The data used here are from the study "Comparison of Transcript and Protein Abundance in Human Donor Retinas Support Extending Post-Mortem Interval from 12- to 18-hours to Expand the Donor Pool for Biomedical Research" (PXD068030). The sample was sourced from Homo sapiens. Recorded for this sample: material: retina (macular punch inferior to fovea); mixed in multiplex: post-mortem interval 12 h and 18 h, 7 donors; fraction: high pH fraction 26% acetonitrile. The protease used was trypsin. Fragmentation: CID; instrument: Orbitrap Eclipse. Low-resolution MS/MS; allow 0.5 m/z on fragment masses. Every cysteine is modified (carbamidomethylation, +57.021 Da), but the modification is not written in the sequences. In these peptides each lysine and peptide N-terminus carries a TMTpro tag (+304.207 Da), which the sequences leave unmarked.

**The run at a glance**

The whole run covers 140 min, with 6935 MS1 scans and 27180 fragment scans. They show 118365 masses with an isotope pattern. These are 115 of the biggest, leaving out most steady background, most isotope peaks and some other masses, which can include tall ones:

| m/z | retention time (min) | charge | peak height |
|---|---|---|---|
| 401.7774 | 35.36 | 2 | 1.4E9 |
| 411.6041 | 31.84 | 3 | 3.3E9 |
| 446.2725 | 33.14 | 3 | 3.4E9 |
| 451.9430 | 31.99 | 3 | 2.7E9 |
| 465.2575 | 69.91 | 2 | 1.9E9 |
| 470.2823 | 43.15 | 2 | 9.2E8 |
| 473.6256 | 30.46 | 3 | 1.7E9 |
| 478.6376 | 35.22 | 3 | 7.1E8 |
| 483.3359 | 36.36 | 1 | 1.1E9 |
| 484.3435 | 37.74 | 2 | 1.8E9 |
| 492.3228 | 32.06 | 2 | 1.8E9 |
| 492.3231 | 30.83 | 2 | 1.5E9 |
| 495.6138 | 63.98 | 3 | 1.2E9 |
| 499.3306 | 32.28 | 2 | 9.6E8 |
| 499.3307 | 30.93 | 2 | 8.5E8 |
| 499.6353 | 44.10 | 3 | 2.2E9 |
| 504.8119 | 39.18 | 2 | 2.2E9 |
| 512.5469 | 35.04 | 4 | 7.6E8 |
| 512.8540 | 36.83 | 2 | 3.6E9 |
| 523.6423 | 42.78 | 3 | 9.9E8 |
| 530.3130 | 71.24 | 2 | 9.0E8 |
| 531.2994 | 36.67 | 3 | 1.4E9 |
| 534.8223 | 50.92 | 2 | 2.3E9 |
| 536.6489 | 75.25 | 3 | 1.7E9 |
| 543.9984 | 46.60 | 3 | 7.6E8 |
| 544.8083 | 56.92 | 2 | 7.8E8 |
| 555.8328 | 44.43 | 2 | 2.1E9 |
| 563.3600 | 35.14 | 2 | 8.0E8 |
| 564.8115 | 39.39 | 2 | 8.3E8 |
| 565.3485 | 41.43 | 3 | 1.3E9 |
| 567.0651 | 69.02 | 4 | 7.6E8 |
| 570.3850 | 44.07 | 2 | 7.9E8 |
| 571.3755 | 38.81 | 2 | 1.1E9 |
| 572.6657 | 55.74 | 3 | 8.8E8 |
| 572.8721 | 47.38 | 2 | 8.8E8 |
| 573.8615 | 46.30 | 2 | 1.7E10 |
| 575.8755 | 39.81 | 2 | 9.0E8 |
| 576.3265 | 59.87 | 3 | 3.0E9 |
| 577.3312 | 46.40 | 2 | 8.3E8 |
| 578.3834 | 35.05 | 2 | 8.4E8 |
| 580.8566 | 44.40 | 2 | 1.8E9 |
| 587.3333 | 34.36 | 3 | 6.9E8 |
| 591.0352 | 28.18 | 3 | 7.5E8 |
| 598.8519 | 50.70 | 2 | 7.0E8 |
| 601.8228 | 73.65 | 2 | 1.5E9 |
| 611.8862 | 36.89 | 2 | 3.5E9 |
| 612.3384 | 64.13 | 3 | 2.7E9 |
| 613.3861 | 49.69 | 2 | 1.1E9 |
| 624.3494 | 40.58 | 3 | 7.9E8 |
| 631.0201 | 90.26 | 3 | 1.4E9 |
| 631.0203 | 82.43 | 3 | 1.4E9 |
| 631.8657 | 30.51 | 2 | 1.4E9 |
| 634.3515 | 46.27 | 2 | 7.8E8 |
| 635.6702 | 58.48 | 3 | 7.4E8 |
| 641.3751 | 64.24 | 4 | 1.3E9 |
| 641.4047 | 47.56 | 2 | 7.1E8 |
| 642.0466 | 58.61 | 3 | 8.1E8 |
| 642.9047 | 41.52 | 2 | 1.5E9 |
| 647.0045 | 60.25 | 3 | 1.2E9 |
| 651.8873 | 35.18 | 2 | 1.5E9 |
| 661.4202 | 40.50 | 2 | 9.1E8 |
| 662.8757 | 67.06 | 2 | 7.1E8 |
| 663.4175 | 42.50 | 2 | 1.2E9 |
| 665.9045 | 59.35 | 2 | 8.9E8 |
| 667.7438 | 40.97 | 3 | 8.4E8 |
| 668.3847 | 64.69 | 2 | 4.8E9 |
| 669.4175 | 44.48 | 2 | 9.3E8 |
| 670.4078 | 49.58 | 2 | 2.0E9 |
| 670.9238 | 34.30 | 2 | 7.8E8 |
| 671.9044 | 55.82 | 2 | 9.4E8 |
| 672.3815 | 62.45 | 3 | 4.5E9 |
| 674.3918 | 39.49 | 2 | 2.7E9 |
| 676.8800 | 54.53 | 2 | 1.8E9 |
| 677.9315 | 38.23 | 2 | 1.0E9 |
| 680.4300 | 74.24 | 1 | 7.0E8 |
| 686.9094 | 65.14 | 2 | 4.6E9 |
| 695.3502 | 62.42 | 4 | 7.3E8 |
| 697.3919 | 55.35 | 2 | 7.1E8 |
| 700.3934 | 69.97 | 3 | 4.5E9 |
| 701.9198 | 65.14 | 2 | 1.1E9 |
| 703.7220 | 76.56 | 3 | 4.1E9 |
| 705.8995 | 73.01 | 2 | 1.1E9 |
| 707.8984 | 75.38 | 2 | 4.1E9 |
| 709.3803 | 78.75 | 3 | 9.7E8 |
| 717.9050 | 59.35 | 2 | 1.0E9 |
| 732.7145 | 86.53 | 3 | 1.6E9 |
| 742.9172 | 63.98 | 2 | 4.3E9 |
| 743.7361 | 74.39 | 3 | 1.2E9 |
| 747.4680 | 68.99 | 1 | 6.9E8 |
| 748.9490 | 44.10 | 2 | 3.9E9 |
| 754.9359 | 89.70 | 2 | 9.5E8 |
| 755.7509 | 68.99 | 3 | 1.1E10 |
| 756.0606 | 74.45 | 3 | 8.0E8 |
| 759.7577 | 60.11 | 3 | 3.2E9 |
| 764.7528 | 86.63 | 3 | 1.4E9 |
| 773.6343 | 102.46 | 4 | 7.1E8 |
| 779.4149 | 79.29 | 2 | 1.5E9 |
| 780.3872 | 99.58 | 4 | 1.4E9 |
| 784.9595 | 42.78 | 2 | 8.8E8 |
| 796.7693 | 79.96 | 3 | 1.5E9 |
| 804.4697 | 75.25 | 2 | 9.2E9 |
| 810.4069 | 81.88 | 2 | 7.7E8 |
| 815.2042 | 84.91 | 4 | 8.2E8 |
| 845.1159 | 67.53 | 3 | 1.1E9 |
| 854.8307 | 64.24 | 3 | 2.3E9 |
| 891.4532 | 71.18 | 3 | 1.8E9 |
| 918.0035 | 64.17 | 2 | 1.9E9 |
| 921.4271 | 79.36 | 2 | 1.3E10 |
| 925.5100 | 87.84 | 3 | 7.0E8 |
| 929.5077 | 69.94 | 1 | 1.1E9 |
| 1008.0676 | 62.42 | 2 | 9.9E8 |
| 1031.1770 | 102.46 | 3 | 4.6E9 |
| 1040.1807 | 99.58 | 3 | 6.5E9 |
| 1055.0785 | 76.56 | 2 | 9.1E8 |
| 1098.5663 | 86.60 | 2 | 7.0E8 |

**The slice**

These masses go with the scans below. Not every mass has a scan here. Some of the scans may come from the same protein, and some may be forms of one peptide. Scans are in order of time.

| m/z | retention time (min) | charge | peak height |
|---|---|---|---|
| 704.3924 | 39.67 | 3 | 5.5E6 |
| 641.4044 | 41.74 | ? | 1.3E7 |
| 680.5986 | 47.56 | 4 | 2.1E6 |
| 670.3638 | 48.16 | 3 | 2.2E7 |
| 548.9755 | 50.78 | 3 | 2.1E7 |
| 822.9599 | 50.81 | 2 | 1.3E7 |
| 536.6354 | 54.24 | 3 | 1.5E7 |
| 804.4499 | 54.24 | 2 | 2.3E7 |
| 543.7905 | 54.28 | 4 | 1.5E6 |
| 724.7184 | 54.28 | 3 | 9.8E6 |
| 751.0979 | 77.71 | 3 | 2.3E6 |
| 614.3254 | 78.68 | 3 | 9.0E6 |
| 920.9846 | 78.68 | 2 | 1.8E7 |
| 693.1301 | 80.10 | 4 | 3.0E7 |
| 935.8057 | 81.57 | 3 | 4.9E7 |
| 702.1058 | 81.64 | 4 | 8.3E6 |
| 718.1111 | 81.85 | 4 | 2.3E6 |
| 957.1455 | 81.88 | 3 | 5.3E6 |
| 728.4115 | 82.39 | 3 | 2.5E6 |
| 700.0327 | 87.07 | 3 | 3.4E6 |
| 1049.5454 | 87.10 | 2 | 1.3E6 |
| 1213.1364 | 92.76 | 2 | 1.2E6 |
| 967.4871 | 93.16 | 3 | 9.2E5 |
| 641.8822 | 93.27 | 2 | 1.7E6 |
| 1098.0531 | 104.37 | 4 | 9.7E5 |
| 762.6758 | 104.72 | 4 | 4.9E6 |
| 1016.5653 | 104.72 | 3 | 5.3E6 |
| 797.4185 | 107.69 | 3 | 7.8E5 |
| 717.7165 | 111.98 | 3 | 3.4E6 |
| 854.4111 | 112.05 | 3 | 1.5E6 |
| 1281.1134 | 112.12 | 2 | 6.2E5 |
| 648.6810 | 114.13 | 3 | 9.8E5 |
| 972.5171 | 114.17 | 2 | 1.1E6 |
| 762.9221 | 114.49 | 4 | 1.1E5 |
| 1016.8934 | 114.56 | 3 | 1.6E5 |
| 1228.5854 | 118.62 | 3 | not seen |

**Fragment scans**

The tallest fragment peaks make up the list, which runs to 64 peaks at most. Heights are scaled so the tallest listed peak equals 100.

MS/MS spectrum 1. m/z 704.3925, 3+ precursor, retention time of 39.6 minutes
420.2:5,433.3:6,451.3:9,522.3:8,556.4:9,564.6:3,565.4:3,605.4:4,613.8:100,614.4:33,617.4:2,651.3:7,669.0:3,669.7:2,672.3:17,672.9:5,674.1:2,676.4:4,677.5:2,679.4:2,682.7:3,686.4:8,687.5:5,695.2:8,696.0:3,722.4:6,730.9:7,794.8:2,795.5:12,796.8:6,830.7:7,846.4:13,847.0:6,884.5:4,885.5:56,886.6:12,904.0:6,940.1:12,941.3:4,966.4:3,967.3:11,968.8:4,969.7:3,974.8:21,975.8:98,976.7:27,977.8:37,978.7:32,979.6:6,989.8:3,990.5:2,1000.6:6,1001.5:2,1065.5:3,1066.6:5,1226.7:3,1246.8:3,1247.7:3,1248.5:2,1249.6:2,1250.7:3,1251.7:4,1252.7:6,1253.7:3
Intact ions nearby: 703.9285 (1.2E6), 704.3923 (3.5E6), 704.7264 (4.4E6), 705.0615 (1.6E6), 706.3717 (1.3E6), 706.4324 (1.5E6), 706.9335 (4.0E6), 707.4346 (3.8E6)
Fragment ions:
451.3	y1 +K
522.3	y2 +A
722.4	y4 +AE
885.5	y5 +Y
1000.6	y6 +N[+0.9840]
846.4	y9++ +VCK
420.2	b1 +D
679.4	b3 +VC
556.4	b4++ +K
1226.7	b5 +N[+0.9840]
613.8	b5++
695.2	b6++ +Y
730.9	b7++ +A
795.5	b8++ +E
433.3	y1-H2O
686.4	b6-H2O++
886.6	y5 M+1
1001.5	y6 M+1
Sequence: DVCKN[+0.9840]YAEAK
Confidence: 0.99
Alternative assignments: none close

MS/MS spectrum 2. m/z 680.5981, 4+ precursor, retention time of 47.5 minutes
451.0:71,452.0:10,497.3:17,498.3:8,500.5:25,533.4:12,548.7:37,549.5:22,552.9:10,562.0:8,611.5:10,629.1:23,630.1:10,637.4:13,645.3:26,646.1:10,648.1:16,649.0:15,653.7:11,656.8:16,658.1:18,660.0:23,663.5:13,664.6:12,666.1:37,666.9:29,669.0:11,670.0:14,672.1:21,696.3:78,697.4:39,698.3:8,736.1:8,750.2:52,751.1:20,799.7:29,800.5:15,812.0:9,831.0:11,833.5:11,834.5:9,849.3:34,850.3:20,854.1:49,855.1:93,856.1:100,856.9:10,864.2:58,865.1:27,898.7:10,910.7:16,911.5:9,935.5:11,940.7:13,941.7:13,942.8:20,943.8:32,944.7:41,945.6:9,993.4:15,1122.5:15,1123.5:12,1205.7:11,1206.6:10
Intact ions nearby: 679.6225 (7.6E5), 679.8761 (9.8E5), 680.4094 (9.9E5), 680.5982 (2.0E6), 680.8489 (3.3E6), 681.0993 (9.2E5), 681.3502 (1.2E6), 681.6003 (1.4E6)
Fragment ions:
696.3	y5
833.5	y6 +H
993.4	y7 +C
1122.5	y8 +E
562.0	y8++
611.5	y9++ +V
910.7	y14++
548.7	b4++
629.1	b5++ +C
750.2	b7++ +NQ
799.7	b8++ +V
864.2	b9++ +E
943.8	b10++ +C
849.3	b15+++
855.1	b9-H2O++
451.0	b2++ or y10+++
697.4	y5 M+1
1123.5	y8 M+1
Sequence: YKPVCNQVECHPYFNR
Confidence: 0.99
Alternative assignments: none close

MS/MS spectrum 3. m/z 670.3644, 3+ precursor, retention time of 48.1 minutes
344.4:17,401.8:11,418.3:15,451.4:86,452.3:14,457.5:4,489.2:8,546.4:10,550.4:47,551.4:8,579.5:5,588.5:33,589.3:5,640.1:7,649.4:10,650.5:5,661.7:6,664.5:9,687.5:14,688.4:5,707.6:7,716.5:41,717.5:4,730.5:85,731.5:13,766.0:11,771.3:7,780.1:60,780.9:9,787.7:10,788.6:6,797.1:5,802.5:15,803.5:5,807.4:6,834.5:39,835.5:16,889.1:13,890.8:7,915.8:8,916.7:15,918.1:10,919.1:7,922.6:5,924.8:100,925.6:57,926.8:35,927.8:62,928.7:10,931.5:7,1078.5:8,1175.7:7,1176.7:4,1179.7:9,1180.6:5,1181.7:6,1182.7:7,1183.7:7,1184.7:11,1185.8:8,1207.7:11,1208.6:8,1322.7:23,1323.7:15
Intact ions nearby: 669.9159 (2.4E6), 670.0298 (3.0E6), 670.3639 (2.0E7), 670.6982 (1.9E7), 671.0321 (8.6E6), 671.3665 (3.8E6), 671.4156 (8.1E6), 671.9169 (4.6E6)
Fragment ions:
451.4	y1 +K
550.4	y2 +V
687.5	y3 +H
344.4	y3++
802.5	y4 +D
401.8	y4++
1175.7	y7 +PFE
588.5	y7++
418.3	b1 +L
546.4	b2 +Q
834.5	b4 +QC
1207.7	b7 +PFE
1322.7	b8 +D
730.5	b9++ +H
780.1	b10++ +V
579.5	y7-H2O++
664.5	precursor-H2O+++
452.3	y1 M+1
551.4	y2 M+1
688.4	y3 M+1
803.5	y4 M+1
835.5	b4 M+1
1176.7	y7 M+1
1208.6	b7 M+1
1323.7	b8 M+1
Sequence: LQQCPFEDHVK
Confidence: 0.99
Alternative assignments: none close

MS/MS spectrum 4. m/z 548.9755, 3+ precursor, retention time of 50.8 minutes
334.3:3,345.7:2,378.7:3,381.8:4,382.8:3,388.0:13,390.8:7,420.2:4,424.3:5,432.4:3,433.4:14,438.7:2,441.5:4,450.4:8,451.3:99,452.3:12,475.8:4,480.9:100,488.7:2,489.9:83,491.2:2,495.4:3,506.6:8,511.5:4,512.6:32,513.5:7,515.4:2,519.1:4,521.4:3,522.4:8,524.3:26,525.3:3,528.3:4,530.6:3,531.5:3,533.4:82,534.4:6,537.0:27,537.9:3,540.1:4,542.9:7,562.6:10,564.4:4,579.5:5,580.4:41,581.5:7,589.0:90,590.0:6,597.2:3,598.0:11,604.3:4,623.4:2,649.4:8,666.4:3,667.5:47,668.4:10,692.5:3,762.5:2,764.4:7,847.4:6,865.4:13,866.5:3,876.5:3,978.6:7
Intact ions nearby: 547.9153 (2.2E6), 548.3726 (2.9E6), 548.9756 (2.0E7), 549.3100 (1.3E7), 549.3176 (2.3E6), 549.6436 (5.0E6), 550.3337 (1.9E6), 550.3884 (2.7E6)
Fragment ions:
451.3	y1 +K
580.4	y2 +E
667.5	y3 +S
390.8	y4++ +L
521.4	y6++ +CT
491.2	b2 +AD
604.3	b3 +I
764.4	b4 +C
865.4	b5 +T
978.6	b6 +L
489.9	b6++
533.4	b7++ +S
598.0	b8++ +E
649.4	y3-H2O
847.4	b5-H2O
480.9	b6-H2O++
524.3	b7-H2O++
589.0	b8-H2O++
433.4	b5++ or y1-H2O
452.3	y1 M+1
581.5	y2 M+1
668.4	y3 M+1
866.5	b5 M+1
Sequence: ADICTLSEK
Confidence: 0.99
Alternative assignments: none close

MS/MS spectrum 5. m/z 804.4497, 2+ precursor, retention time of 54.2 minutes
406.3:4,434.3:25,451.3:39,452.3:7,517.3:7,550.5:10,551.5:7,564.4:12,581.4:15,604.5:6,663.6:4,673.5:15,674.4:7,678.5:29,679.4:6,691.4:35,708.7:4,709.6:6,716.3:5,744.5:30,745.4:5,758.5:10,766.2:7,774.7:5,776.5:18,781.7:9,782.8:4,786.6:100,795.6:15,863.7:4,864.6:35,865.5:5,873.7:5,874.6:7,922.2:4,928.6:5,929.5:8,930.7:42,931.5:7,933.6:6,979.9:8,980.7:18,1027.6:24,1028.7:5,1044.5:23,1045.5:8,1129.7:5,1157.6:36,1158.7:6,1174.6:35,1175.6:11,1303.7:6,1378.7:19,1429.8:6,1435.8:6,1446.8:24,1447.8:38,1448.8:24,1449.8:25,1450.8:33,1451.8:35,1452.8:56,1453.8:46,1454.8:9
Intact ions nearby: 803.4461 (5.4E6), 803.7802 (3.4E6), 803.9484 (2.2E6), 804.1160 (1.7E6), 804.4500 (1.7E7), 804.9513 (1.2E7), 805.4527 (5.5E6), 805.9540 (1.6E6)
Fragment ions:
451.3	y1 +K
564.4	y2 +I
678.5	y3 +N
864.6	y5 +GE
1027.6	y6 +Y
1174.6	y7 +F
434.3	b1 +E
581.4	b2 +F
744.5	b3 +Y
930.7	b5 +GE
1044.5	b6 +N
1157.6	b7 +I
406.3	a1
716.3	a3
1129.7	a7
795.6	precursor-H2O++
452.3	y1 M+1
679.4	y3 M+1
745.4	b3 M+1
865.5	y5 M+1
931.5	b5 M+1
1028.7	y6 M+1
1045.5	b6 M+1
1158.7	b7 M+1
1175.6	y7 M+1
Sequence: EFYGENIK
Confidence: 0.99
Alternative assignments: none close

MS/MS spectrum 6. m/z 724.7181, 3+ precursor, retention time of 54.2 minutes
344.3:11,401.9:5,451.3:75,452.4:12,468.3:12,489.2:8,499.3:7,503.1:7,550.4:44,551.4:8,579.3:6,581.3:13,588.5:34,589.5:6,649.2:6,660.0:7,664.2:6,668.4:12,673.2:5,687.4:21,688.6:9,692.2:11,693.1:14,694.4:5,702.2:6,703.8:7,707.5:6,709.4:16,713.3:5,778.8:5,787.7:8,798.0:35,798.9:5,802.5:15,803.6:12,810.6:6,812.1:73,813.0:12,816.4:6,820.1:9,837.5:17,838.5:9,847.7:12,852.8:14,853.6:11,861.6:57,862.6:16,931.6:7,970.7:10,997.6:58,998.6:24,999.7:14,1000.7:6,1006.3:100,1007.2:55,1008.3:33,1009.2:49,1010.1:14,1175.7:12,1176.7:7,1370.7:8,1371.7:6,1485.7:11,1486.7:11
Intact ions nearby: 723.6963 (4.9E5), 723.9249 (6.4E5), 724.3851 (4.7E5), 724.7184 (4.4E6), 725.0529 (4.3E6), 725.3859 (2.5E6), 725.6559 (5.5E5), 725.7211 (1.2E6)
Against scan 3, the neutral mass is about 163.06 Da heavier. Shared peaks include scan 3's y1, y2, y3, y3++, y4, y4++, y7 and y7++. Moved by the same mass: that scan's b1 to 581.3 (b2 here), b2 to 709.4 (b3 here), b4 to 997.6 (b5 here), b7 to 1370.7 (b8 here), b8 to 1485.7 (b9 here).
Fragment ions:
451.3	y1 +K
550.4	y2 +V
687.4	y3 +H
344.3	y3++
802.5	y4 +D
401.9	y4++
931.6	y5 +E
1175.7	y7 +PF
588.5	y7++
668.4	y8++ +C
468.3	b1 +Y
581.3	b2 +L
709.4	b3 +Q
837.5	b4 +Q
997.6	b5 +C
1370.7	b8 +PFE
1485.7	b9 +D
812.1	b10++ +H
861.6	b11++ +V
452.4	y1 M+1
551.4	y2 M+1
688.6	y3 M+1
838.5	b4 M+1
998.6	b5 M+1
1176.7	y7 M+1
1371.7	b8 M+1
1486.7	b9 M+1
Sequence: YLQQCPFEDHVK
Confidence: 0.99
Alternative assignments: none close

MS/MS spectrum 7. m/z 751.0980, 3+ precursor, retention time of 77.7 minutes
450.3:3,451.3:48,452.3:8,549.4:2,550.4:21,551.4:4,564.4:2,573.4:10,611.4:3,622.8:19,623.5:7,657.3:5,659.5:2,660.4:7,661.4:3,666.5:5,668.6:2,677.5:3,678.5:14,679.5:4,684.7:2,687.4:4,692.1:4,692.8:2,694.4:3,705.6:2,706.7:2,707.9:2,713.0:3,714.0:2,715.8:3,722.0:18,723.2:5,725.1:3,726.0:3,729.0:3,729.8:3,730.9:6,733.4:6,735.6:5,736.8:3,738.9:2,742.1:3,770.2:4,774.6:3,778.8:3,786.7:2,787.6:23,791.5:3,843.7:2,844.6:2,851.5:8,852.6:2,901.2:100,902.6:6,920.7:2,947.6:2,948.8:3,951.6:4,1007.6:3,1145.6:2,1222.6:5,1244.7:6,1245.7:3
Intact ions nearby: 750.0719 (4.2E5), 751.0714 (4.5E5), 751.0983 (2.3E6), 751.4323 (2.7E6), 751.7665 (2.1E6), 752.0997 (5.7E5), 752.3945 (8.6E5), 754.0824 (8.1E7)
Fragment ions:
451.3	y1 +K
550.4	y2 +V
678.5	y3 +Q
791.5	y4 +L
920.7	y5 +E
1007.6	y6 +S
1145.6	b7
573.4	b7++
1244.7	b8 +V
622.8	b8++
787.6	b11++ +SEL
901.2	b13++ +QV
660.4	y3-H2O
722.0	b10-H2O++
851.5	b12++ or y12-H2O++
452.3	y1 M+1
551.4	y2 M+1
679.5	y3 M+1
1245.7	b8 M+1
Sequence: INELQNEVSELQVK
Confidence: 0.99
Alternative assignments: none close

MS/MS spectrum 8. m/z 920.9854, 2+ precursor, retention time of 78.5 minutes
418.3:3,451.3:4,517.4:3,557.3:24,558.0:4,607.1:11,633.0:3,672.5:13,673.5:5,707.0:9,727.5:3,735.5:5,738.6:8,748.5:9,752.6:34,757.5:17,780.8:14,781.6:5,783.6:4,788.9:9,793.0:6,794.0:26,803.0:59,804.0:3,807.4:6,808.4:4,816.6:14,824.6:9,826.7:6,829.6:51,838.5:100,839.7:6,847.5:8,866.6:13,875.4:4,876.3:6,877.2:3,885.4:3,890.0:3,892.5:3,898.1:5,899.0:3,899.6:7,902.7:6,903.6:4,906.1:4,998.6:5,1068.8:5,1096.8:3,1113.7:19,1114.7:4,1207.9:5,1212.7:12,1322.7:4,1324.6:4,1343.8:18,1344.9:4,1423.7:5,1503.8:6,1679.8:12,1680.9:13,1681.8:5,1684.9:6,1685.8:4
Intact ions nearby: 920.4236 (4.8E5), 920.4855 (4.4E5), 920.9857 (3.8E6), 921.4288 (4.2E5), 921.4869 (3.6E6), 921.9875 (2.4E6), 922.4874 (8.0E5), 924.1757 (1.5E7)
Fragment ions:
1324.6	y11
1423.7	y12 +V
418.3	b1 +L
517.4	b2 +V
899.6	b5 +RPE
998.6	b6 +V
1113.7	b7 +D
557.3	b7++
1212.7	b8 +V
607.1	b8++
1343.8	b9 +M
672.5	b9++
1503.8	b10 +C
803.0	b11++ +T
838.5	b12++ +A
1096.8	b7-NH3
829.6	b12-H2O++
752.6	b4-H2O or b10++
1114.7	b7 M+1
1344.9	b9 M+1
Sequence: LVRPEVDVMCTAF
Confidence: 0.99
Alternative assignments: none close

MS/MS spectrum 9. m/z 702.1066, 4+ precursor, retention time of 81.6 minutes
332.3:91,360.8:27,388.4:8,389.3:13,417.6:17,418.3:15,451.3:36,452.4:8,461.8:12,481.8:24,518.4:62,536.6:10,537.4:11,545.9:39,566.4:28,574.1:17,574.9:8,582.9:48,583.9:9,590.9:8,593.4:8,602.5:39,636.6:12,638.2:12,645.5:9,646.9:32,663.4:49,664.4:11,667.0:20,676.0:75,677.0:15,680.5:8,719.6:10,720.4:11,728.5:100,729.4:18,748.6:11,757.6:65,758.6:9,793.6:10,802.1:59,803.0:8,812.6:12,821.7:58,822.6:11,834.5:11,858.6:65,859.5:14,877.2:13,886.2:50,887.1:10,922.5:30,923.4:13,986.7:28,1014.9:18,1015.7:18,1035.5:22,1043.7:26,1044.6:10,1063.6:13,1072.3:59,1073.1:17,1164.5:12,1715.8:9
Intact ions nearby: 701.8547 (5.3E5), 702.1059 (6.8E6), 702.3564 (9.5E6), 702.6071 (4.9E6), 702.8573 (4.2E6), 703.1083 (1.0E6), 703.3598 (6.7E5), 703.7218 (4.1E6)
Fragment ions:
451.3	y1 +K
566.4	y2 +D
663.4	y3 +P
332.3	y3++
720.4	y4 +G
360.8	y4++
389.3	y5++ +G
834.5	y6 +G
417.6	y6++
481.8	y7++ +Q
545.9	y8++ +Q
602.5	y9++ +I
676.0	y10++ +F
757.6	y11++ +Y
821.7	y12++ +Q
886.2	y13++ +E
418.3	b1 +I
922.5	b5
461.8	b5++
1035.5	b6 +L
518.4	b6++
1164.5	b7 +E
582.9	b7++
646.9	b8++ +Q
728.5	b9++ +Y
802.1	b10++ +F
1715.8	b11 +I
858.6	b11++
986.7	b13++ +QQ
1014.9	b14++ +G
1043.7	b15++ +G
1072.3	b16++ +G
645.5	y3-H2O
593.4	y9-H2O++
667.0	y10-H2O++
748.6	y11-H2O++
812.6	y12-H2O++
877.2	y13-H2O++
719.6	b9-H2O++
452.4	y1 M+1
664.4	y3 M+1
923.4	b5 M+1
Sequence: IDCDNLEQYFIQQGGGPDK
Confidence: 0.99
Alternative assignments: none close

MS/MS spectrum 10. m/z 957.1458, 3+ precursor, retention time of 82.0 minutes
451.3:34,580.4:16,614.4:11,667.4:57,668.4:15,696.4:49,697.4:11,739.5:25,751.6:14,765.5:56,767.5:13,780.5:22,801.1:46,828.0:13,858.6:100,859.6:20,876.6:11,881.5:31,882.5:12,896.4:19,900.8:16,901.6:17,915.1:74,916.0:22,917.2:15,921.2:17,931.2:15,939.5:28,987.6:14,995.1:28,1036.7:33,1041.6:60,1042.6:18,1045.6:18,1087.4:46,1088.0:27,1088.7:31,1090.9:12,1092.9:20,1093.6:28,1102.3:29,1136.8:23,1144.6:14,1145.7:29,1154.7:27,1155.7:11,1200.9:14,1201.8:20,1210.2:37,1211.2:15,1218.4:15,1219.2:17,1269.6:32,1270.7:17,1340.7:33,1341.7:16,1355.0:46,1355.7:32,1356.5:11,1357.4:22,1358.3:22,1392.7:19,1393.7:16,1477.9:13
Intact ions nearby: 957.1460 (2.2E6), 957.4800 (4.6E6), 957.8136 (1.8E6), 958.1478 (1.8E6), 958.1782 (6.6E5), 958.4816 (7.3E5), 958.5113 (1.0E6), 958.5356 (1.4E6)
Relative to scan 4, this peptide measures about 1224.51 Da heavier. Shared peaks include scan 4's y1, y2 and y3. Shifted by that mass, divided by the ion's charge: scan 4's b6++ to 1102.3 (b16++ here), b7++ to 1145.7 (b17++ here), b8++ to 1210.2 (b18++ here).
Fragment ions:
451.3	y1 +K
580.4	y2 +E
667.4	y3 +S
780.5	y4 +L
881.5	y5 +T
1041.6	y6 +C
1154.7	y7 +I
1269.6	y8 +D
1340.7	y9 +A
1477.9	y10 +H
739.5	y10++
987.6	y14++
1087.4	y16++ +AE
696.4	b3 +EFN[+0.9840]
767.5	b4 +A
896.4	b5 +E
1144.6	b7 +TF
1392.7	b9 +TF
765.5	b10++ +H
801.1	b11++ +A
858.6	b12++ +D
915.1	b13++ +I
995.1	b14++ +C
1045.6	b15++ +T
1102.3	b16++ +L
1145.7	b17++ +S
1210.2	b18++ +E
1036.7	b15-H2O++
697.4	b3 M+1
882.5	y5 M+1
1042.6	y6 M+1
1155.7	y7 M+1
1270.7	y8 M+1
1341.7	y9 M+1
1393.7	b9 M+1
Sequence: EFN[+0.9840]AETFTFHADICTLSEK
Confidence: 0.98
Alternative assignments: none close

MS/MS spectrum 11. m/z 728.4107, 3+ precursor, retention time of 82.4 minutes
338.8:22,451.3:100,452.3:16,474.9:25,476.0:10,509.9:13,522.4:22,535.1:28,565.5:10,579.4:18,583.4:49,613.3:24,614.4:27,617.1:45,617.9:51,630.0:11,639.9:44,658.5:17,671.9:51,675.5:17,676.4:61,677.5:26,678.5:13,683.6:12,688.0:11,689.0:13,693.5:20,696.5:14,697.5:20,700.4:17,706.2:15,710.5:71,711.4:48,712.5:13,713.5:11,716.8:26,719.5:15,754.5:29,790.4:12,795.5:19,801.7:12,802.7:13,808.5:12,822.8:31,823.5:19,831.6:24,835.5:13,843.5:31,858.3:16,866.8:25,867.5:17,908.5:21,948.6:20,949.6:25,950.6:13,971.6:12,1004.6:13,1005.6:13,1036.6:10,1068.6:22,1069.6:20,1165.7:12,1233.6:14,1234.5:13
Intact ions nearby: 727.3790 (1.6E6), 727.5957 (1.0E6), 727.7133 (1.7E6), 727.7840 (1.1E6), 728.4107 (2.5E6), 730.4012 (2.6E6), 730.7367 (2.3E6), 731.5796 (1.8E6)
Fragment ions:
451.3	y1 +K
522.4	y2 +A
579.4	y3 +G
676.4	y4 +P
338.8	y4++
790.4	y5 +N
509.9	y7++ +LD
696.5	b3 +N[+0.9840]IY
795.5	b4 +V
908.5	b5 +L
1036.6	b6 +Q
1165.7	b7 +E
583.4	b7++
639.9	b8++ +L
697.5	b9++ +D
754.5	b10++ +N
831.6	b12++ +PG
658.5	y4-H2O
822.8	b12-H2O++
452.3	y1 M+1
677.5	y4 M+1
Sequence: N[+0.9840]IYVLQELDNPGAK
Confidence: 0.95
Alternative assignments: none close

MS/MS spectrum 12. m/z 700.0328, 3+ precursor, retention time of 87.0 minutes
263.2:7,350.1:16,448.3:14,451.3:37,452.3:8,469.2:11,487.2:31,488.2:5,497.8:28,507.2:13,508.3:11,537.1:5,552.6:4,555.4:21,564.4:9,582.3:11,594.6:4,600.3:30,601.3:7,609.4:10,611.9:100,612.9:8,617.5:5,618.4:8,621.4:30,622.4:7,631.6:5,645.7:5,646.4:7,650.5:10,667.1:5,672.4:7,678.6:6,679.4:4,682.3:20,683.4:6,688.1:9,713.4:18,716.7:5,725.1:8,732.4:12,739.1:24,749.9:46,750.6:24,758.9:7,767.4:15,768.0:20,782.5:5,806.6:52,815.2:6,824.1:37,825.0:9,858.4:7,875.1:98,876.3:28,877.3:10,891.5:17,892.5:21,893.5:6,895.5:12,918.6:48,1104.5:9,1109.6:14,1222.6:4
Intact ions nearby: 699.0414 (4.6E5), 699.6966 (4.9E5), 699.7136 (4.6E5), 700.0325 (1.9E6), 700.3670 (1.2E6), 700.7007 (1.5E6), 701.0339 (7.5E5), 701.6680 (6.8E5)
Fragment ions:
263.2	y2 +PM[+15.9949]
350.1	y3 +S
487.2	y4 +H
600.3	y5 +I
713.4	y6 +L
1104.5	y9 +DLY
617.5	b3 +AQL
732.4	b4 +D
895.5	b5 +Y
448.3	b5++
497.8	b6++ +V
1109.6	b7 +D
555.4	b7++
1222.6	b8 +L
611.9	b8++
749.9	b10++ +YL
806.6	b11++ +I
875.1	b12++ +H
918.6	b13++ +S
469.2	y4-H2O
582.3	y5-H2O
858.4	y7-H2O
488.2	y4 M+1
601.3	y5 M+1
Sequence: AQLDYVDLYLIHSPM[+15.9949]
Confidence: 0.95
Alternative assignments: none close

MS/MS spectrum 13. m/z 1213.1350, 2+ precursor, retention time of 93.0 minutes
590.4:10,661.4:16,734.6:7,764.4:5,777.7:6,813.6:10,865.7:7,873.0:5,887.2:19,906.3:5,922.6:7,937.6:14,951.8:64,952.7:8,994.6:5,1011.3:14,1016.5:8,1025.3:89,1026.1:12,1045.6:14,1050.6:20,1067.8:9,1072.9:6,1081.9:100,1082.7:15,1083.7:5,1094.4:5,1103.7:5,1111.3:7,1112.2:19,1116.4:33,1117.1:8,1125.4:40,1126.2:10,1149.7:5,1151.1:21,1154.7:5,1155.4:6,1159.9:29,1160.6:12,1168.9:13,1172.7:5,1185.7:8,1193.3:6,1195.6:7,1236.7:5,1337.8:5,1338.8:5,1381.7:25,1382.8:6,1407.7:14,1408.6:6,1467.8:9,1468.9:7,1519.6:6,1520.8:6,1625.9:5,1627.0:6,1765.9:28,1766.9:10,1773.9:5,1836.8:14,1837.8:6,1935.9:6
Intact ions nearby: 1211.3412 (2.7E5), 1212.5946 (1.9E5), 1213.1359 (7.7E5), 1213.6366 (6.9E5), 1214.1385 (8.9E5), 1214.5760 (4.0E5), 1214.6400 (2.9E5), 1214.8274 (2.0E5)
Fragment ions:
906.3	b5
1467.8	b7 +KE
1625.9	b9 +SA
813.6	b9++
887.2	b10++ +F
951.8	b11++ +E
1025.3	b12++ +F
1081.9	b13++ +L
1125.4	b14++ +S
1168.9	b15++ +S
1116.4	b14-H2O++
1468.9	b7 M+1
1627.0	b9 M+1
Sequence: ELTEEKESAFEFLSSA
Confidence: 0.99
Alternative assignments: none close

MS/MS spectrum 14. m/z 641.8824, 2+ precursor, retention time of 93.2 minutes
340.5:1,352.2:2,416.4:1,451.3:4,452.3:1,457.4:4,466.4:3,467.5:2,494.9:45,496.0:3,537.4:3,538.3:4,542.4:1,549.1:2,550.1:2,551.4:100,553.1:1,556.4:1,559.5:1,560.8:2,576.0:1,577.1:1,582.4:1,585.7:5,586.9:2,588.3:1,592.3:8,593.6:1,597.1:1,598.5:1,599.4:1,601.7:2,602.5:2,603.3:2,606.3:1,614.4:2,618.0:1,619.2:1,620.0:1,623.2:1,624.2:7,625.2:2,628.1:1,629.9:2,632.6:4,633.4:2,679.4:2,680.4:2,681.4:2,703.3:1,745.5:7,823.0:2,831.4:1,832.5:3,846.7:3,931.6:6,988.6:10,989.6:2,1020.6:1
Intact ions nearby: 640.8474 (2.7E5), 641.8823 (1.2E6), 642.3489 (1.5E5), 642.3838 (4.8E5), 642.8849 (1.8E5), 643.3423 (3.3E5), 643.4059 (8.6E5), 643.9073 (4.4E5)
Fragment ions:
451.3	y4
538.3	y5 +S
745.5	b4
832.5	b5 +S
931.6	b6 +V
988.6	b7 +G
614.4	b3-H2O
452.3	y4 M+1
989.6	b7 M+1
Sequence: DIVISVGIY
Confidence: 0.80
Alternative assignments: none close

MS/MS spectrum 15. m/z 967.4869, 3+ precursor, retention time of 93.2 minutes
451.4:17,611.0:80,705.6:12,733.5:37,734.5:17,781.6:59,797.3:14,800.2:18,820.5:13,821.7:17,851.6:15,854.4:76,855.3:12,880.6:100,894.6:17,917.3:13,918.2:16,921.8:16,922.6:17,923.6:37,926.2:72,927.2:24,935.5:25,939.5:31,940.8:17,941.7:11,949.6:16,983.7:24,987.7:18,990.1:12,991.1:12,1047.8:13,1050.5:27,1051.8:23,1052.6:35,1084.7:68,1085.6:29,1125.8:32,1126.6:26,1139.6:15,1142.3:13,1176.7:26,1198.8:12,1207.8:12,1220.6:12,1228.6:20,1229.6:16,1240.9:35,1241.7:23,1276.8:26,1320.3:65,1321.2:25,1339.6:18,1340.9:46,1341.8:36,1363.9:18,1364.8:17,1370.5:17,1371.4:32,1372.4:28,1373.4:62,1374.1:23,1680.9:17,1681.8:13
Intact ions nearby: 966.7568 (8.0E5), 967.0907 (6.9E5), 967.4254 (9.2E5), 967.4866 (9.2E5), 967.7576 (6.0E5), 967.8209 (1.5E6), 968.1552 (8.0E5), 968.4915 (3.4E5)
Fragment ions:
1220.6	y11
611.0	y11++
781.6	y14++ +LLD
926.2	y17++ +SSD
983.7	y18++ +D
1084.7	y20++ +SD
1142.3	y21++ +D
733.5	b4
820.5	b5 +S
935.5	b6 +D
1050.5	b7 +D
1339.6	b10 +SSD
1680.9	b13 +LLD
1320.3	b22++
1363.9	b23++ +S
734.5	b4 M+1
1681.8	b13 M+1
Sequence: SLLDSDDSSDLLDFALSASRPESR
Confidence: 0.90
Alternative assignments: none close

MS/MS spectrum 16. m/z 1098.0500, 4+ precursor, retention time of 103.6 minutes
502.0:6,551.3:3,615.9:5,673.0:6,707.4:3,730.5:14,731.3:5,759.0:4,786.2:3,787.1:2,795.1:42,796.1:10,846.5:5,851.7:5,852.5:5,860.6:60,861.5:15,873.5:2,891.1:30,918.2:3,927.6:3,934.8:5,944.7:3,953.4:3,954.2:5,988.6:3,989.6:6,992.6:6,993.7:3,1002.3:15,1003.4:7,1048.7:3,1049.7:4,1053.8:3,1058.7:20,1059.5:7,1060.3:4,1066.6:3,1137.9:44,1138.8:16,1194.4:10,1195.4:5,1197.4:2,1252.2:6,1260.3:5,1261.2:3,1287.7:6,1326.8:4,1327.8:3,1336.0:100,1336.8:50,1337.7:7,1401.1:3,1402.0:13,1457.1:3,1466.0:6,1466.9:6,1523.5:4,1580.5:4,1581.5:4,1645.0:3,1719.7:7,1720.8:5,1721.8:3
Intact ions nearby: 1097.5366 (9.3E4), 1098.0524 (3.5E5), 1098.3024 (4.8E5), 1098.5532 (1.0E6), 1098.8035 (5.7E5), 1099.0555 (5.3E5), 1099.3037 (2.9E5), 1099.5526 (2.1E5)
Fragment ions:
953.4	y11++
1137.9	y15++
1194.4	y16++ +L
891.1	y19+++ +PAD
1401.1	y20++ +M
873.5	b5
1002.3	b6 +E
551.3	b7++ +V
730.5	b10++ +END
795.1	b11++ +E
1058.7	b16++
860.6	y9++ or b12++
1336.0	y19++ or b22++
1003.4	b6 M+1
Sequence: SHCIAEVENDEMPADLPSLAADFVESKDVCK
Confidence: 0.99
Alternative assignments: none close

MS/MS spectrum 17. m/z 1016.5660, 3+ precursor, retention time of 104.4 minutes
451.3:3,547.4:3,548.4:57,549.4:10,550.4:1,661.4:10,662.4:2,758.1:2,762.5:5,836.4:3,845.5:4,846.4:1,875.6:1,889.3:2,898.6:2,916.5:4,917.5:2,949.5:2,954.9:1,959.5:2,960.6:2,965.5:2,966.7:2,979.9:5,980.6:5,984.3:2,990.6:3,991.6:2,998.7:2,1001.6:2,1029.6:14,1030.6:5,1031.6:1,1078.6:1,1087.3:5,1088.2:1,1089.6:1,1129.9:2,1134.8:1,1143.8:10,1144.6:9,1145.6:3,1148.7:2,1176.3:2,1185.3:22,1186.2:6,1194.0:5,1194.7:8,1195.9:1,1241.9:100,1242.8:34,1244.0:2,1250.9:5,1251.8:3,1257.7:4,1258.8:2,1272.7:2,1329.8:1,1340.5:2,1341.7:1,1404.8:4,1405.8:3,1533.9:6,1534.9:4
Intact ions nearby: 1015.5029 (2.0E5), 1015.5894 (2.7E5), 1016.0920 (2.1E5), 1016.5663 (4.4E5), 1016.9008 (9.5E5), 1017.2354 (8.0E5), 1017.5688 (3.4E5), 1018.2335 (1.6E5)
Fragment ions:
451.3	y1 +K
548.4	y2 +P
661.4	y3 +L
762.5	y4 +T
990.6	y6 +DL
845.5	b5
916.5	b6 +A
1029.6	b7 +L
1257.7	b9 +DL
1404.8	b10 +M[+15.9949]
1533.9	b11 +E
1087.3	b17++
1143.8	b18++ +L
1241.9	b20-H2O++
1185.3	b19-H2O++ or y19-H2O++
549.4	y2 M+1
662.4	y3 M+1
846.4	b5 M+1
917.5	b6 M+1
991.6	y6 M+1
1030.6	b7 M+1
1405.8	b10 M+1
1534.9	b11 M+1
Sequence: NLEALALDLM[+15.9949]EPEQAVDLTLPK
Confidence: 0.99
Alternative assignments: none close

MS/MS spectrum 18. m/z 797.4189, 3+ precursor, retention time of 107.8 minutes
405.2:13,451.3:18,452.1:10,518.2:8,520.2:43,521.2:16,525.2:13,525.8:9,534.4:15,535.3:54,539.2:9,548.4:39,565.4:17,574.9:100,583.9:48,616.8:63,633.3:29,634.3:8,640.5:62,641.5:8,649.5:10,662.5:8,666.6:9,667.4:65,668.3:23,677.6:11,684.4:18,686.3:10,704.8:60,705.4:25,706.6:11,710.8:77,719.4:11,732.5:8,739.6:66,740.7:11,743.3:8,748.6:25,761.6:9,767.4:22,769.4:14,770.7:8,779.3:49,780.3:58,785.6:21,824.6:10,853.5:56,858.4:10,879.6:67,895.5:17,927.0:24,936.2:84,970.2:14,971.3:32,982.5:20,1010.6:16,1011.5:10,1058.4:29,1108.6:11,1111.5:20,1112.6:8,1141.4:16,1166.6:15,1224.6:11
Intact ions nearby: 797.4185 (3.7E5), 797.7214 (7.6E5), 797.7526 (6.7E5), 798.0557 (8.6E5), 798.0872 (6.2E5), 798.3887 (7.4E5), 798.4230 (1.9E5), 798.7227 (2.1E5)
Fragment ions:
405.2	y3 +ETR
520.2	y4 +D
633.3	y5 +I
982.5	y8 +SVY
1111.5	y9 +E
1224.6	y10 +L
662.5	y11++ +V
824.6	b4
1166.6	b8
640.5	b9++ +L
704.8	b10++ +E
879.6	b13++ +SVY
936.2	b14++ +I
1058.4	b16++ +DE
1108.6	b17++ +T
927.0	b14-H2O++
739.6	b11-H2O++ or y13-H2O++
748.6	y13++ or b11++
895.5	y7 or b5
521.2	y4 M+1
634.3	y5 M+1
1112.6	y9 M+1
Sequence: NLEYAATVLESVYIDETR
Confidence: 0.99
Alternative assignments: none close

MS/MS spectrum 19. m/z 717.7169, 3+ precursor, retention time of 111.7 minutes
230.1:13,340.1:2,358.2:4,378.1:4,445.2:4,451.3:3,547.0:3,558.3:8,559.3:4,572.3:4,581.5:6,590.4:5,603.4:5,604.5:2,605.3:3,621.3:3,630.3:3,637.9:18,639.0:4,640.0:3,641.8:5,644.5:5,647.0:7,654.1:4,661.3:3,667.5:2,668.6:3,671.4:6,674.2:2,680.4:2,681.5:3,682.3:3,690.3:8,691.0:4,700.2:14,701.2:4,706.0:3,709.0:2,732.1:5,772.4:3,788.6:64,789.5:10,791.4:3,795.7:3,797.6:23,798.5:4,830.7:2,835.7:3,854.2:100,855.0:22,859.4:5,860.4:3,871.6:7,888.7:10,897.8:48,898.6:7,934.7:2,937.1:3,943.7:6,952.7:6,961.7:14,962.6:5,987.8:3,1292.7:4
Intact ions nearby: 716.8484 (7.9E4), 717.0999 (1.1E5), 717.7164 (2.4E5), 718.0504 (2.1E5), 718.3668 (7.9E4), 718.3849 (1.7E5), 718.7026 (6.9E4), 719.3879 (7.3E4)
Fragment ions:
230.1	y2 +PN
358.2	y3 +Q
445.2	y4 +S
558.3	y5 +I
671.4	y6 +L
772.4	y7 +T
859.4	y8 +S
590.4	b8++
1292.7	b9 +I
647.0	b9++
690.3	b10++ +S
797.6	b12++ +TL
854.2	b13++ +I
897.8	b14++ +S
961.7	b15++ +Q
340.1	y3-H2O
700.2	y13-H2O++
637.9	b9-H2O++
788.6	b12-H2O++
888.7	b14-H2O++
860.4	y8 M+1
Sequence: TLSEVEESISTLISQPN
Confidence: 0.90
Alternative assignments: none close

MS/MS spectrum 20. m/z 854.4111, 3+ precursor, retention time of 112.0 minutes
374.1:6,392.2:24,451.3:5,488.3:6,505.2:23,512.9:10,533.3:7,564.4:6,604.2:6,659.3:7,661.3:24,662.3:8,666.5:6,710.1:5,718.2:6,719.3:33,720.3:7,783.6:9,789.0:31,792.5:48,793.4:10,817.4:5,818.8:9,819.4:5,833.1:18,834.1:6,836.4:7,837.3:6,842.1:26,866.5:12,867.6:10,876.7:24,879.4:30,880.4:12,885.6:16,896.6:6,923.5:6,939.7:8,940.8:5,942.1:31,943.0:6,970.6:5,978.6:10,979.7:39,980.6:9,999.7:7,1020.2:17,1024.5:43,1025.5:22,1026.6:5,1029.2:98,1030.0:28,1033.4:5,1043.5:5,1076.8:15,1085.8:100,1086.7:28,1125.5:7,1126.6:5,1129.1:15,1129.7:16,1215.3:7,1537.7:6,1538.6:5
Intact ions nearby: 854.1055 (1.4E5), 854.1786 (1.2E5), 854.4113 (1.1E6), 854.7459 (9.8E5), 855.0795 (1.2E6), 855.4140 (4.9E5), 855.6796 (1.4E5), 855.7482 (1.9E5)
Fragment ions:
392.2	y4
505.2	y5 +I
604.2	y6 +V
661.3	y7 +G
879.4	y9 +SM
978.6	y10 +V
1125.5	y11 +F
1537.7	y15
533.3	b2 +DI
866.5	b4 +WF
923.5	b5 +G
1024.5	b6 +T
512.9	b6++
792.5	b11++
842.1	b12++ +V
885.6	b13++ +S
979.7	b15++ +MG
1029.2	b16++ +V
1085.8	b17++ +I
1129.1	b18++ +S
1215.3	b20++ +DG
374.1	y4-H2O
488.3	y5-NH3
783.6	b11-H2O++
833.1	b12-H2O++
876.7	b13-H2O++
942.1	b14-H2O++
970.6	b15-H2O++
1020.2	b16-H2O++
1076.8	b17-H2O++
719.3	b10++ or b3
662.3	y7 M+1
880.4	y9 M+1
1025.5	b6 M+1
1126.6	y11 M+1
1538.6	y15 M+1
Sequence: DIWFGTPEGEFVSMGVISDGN
Confidence: 0.99
Alternative assignments: none close

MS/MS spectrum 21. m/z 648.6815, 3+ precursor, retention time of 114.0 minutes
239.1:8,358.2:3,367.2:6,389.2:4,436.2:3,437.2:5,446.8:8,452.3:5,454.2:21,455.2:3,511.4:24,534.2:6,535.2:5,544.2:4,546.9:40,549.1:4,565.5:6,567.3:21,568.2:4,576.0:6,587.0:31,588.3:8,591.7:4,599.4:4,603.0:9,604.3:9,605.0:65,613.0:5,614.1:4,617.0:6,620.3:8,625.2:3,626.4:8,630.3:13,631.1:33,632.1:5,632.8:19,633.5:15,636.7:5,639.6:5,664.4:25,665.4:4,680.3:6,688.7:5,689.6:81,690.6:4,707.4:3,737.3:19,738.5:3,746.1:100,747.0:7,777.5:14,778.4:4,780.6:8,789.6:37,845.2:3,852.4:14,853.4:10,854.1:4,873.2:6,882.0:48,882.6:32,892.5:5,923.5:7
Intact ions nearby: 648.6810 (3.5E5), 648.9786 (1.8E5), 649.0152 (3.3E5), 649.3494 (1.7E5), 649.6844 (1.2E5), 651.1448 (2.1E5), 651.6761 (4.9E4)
Fragment ions:
239.1	y2 +GY
367.2	y3 +Q
454.2	y4 +S
567.3	y5 +L
680.3	y6 +L
737.3	y7 +G
852.4	y8 +D
923.5	y9 +A
452.3	b1 +F
565.5	b2 +L
664.4	b3 +V
777.5	b4 +L
892.5	b5 +D
511.4	b6++ +E
546.9	b7++ +A
632.8	b9++ +DG
689.6	b10++ +L
746.1	b11++ +L
789.6	b12++ +S
882.0	b14++ +QG
436.2	y4-H2O
437.2	y4-NH3
455.2	y4 M+1
568.2	y5 M+1
665.4	b3 M+1
738.5	y7 M+1
778.4	b4 M+1
Sequence: FLVLDEADGLLSQGY
Confidence: 0.99
Alternative assignments: none close

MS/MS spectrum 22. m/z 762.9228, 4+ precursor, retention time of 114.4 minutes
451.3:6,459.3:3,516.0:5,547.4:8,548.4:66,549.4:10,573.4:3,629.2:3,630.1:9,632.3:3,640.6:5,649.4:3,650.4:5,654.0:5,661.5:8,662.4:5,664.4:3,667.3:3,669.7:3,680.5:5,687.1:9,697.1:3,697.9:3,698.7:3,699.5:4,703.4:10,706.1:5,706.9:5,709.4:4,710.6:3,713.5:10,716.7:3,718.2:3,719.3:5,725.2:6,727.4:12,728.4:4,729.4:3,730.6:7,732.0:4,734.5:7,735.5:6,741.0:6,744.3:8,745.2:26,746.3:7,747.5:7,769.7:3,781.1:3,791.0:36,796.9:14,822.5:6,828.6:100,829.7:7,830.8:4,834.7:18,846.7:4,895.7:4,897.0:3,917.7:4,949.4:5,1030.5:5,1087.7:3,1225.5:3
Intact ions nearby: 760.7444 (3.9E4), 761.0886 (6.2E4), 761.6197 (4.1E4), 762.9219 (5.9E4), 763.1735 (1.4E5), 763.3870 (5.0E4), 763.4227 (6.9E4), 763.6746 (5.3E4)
Compared with scan 17, this peptide measures about 0.99 Da heavier. Shared peaks include that scan's y1, y2 and y3.
Fragment ions:
451.3	y1 +K
548.4	y2 +P
661.5	y3 +L
822.5	y12++
630.1	b9++
703.4	b10++ +M[+15.9949]
744.3	y4-H2O
828.6	b5-H2O
549.4	y2 M+1
829.7	b5-H2O M+1
Sequence: N[+0.9840]LEALALDLM[+15.9949]EPEQAVDLTLPK
Confidence: 0.85
Alternative assignments: none close

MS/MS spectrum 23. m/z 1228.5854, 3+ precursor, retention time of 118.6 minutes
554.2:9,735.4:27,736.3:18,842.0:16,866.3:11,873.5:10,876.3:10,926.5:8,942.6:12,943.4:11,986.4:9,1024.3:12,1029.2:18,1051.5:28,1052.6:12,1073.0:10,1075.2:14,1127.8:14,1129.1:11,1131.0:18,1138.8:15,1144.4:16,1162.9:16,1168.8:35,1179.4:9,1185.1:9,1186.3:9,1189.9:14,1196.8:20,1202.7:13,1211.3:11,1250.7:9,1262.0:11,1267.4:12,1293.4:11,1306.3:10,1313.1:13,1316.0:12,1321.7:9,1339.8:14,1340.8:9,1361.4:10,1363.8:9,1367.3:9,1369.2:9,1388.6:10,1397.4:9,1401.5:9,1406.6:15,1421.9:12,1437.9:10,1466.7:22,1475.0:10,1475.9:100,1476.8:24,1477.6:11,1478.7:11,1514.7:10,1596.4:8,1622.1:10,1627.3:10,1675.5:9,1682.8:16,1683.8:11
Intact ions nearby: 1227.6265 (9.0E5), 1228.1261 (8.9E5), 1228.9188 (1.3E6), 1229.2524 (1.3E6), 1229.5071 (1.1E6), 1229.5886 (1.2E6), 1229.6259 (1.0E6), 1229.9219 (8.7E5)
Against scan 20, this peptide measures about 1122.52 Da heavier. The peaks in common include scan 20's b4, b16++ and b18++. Shifted by that mass: that scan's y4 to 1514.7 (y14 here).
Fragment ions:
735.4	y6
1514.7	y14
866.3	b4
1250.7	b8
1682.8	b12
1029.2	b16++
1129.1	b18++ +IS
1316.0	b22++
1397.4	b23++ +Y
873.5	y8-H2O
1683.8	b12 M+1
Sequence: DIWFGTPEGEFVSMGVISDGNSYGVPDDLLY
Confidence: 0.90
Alternative assignments: none close

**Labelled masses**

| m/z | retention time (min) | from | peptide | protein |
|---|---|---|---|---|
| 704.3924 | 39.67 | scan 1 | DVCKN[+0.9840]YAEAK | ALB |
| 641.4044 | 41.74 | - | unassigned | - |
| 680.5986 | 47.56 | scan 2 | YKPVCNQVECHPYFNR | AKR1C3 |
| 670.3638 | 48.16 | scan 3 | LQQCPFEDHVK | ALB |
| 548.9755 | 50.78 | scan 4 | ADICTLSEK | ALB |
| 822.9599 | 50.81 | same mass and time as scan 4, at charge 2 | ADICTLSEK | ALB |
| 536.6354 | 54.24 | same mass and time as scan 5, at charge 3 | EFYGENIK | ALDH3A2 |
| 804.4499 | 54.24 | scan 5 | EFYGENIK | ALDH3A2 |
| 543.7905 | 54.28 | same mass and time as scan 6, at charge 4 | YLQQCPFEDHVK | ALB |
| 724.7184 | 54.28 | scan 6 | YLQQCPFEDHVK | ALB |
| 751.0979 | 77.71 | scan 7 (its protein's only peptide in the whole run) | INELQNEVSELQVK | LCA5 (rests on one peptide) |
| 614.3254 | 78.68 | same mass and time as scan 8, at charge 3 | LVRPEVDVMCTAF | ALB |
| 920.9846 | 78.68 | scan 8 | LVRPEVDVMCTAF | ALB |
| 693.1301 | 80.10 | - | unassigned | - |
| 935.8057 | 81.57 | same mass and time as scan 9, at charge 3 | IDCDNLEQYFIQQGGGPDK | DDX1 |
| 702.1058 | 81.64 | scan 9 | IDCDNLEQYFIQQGGGPDK | DDX1 |
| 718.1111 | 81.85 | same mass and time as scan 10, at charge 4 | EFN[+0.9840]AETFTFHADICTLSEK | ALB |
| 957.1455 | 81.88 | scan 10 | EFN[+0.9840]AETFTFHADICTLSEK | ALB |
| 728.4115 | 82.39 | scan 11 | N[+0.9840]IYVLQELDNPGAK | XRCC6 |
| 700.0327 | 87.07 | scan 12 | AQLDYVDLYLIHSPM[+15.9949] | AKR1C3 |
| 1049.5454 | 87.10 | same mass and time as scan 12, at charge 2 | AQLDYVDLYLIHSPM[+15.9949] | AKR1C3 |
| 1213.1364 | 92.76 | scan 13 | ELTEEKESAFEFLSSA | MDH1 |
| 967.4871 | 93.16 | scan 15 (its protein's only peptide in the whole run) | SLLDSDDSSDLLDFALSASRPESR | AHDC1 (rests on one peptide) |
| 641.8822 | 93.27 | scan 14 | DIVISVGIY (uncertain) | XRCC6, if the peptide is right |
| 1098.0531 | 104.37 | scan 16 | SHCIAEVENDEMPADLPSLAADFVESKDVCK | ALB |
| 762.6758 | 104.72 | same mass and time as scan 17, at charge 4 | NLEALALDLM[+15.9949]EPEQAVDLTLPK | XRCC6 |
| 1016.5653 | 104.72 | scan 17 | NLEALALDLM[+15.9949]EPEQAVDLTLPK | XRCC6 |
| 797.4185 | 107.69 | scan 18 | NLEYAATVLESVYIDETR | PDE1C |
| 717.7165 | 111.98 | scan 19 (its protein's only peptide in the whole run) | TLSEVEESISTLISQPN | COMMD1 (rests on one peptide) |
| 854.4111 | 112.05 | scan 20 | DIWFGTPEGEFVSMGVISDGN | MDH1 |
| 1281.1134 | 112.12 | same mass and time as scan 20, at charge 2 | DIWFGTPEGEFVSMGVISDGN | MDH1 |
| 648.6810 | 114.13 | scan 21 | FLVLDEADGLLSQGY | DDX1 |
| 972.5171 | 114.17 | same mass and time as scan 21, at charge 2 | FLVLDEADGLLSQGY | DDX1 |
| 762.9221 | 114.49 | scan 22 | N[+0.9840]LEALALDLM[+15.9949]EPEQAVDLTLPK | XRCC6 |
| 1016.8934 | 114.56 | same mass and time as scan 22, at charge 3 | N[+0.9840]LEALALDLM[+15.9949]EPEQAVDLTLPK | XRCC6 |
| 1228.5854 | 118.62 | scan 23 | DIWFGTPEGEFVSMGVISDGNSYGVPDDLLY | MDH1 |

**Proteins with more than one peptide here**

- Scans 1, 3, 4, 6, 8, 10 and 16: 7 peptides of Albumin (ALB, P02768). These scans cover residues 54-65, 139-151, 311-347 and 525-543 of its 609 residues.
- Scans 2 and 12: 2 peptides of Aldo-keto reductase family 1 member C3 (AKR1C3, P42330). These scans cover residues 106-120 and 184-199 of its 323 residues.
- Scans 9 and 21: 2 peptides of ATP-dependent RNA helicase DDX1 (DDX1, Q92499). These scans cover residues 366-380 and 517-535 of its 740 residues.
- Scans 11, 17 and 22: 2 peptides of X-ray repair cross-complementing protein 6 (XRCC6, P12956). These scans cover residues 101-114 and 489-510 of its 609 residues. Scan 14 may belong here too.
- Scans 13, 20 and 23: 3 peptides of Malate dehydrogenase, cytoplasmic (MDH1, P40925). These scans cover residues 256-286 and 319-334 of its 334 residues.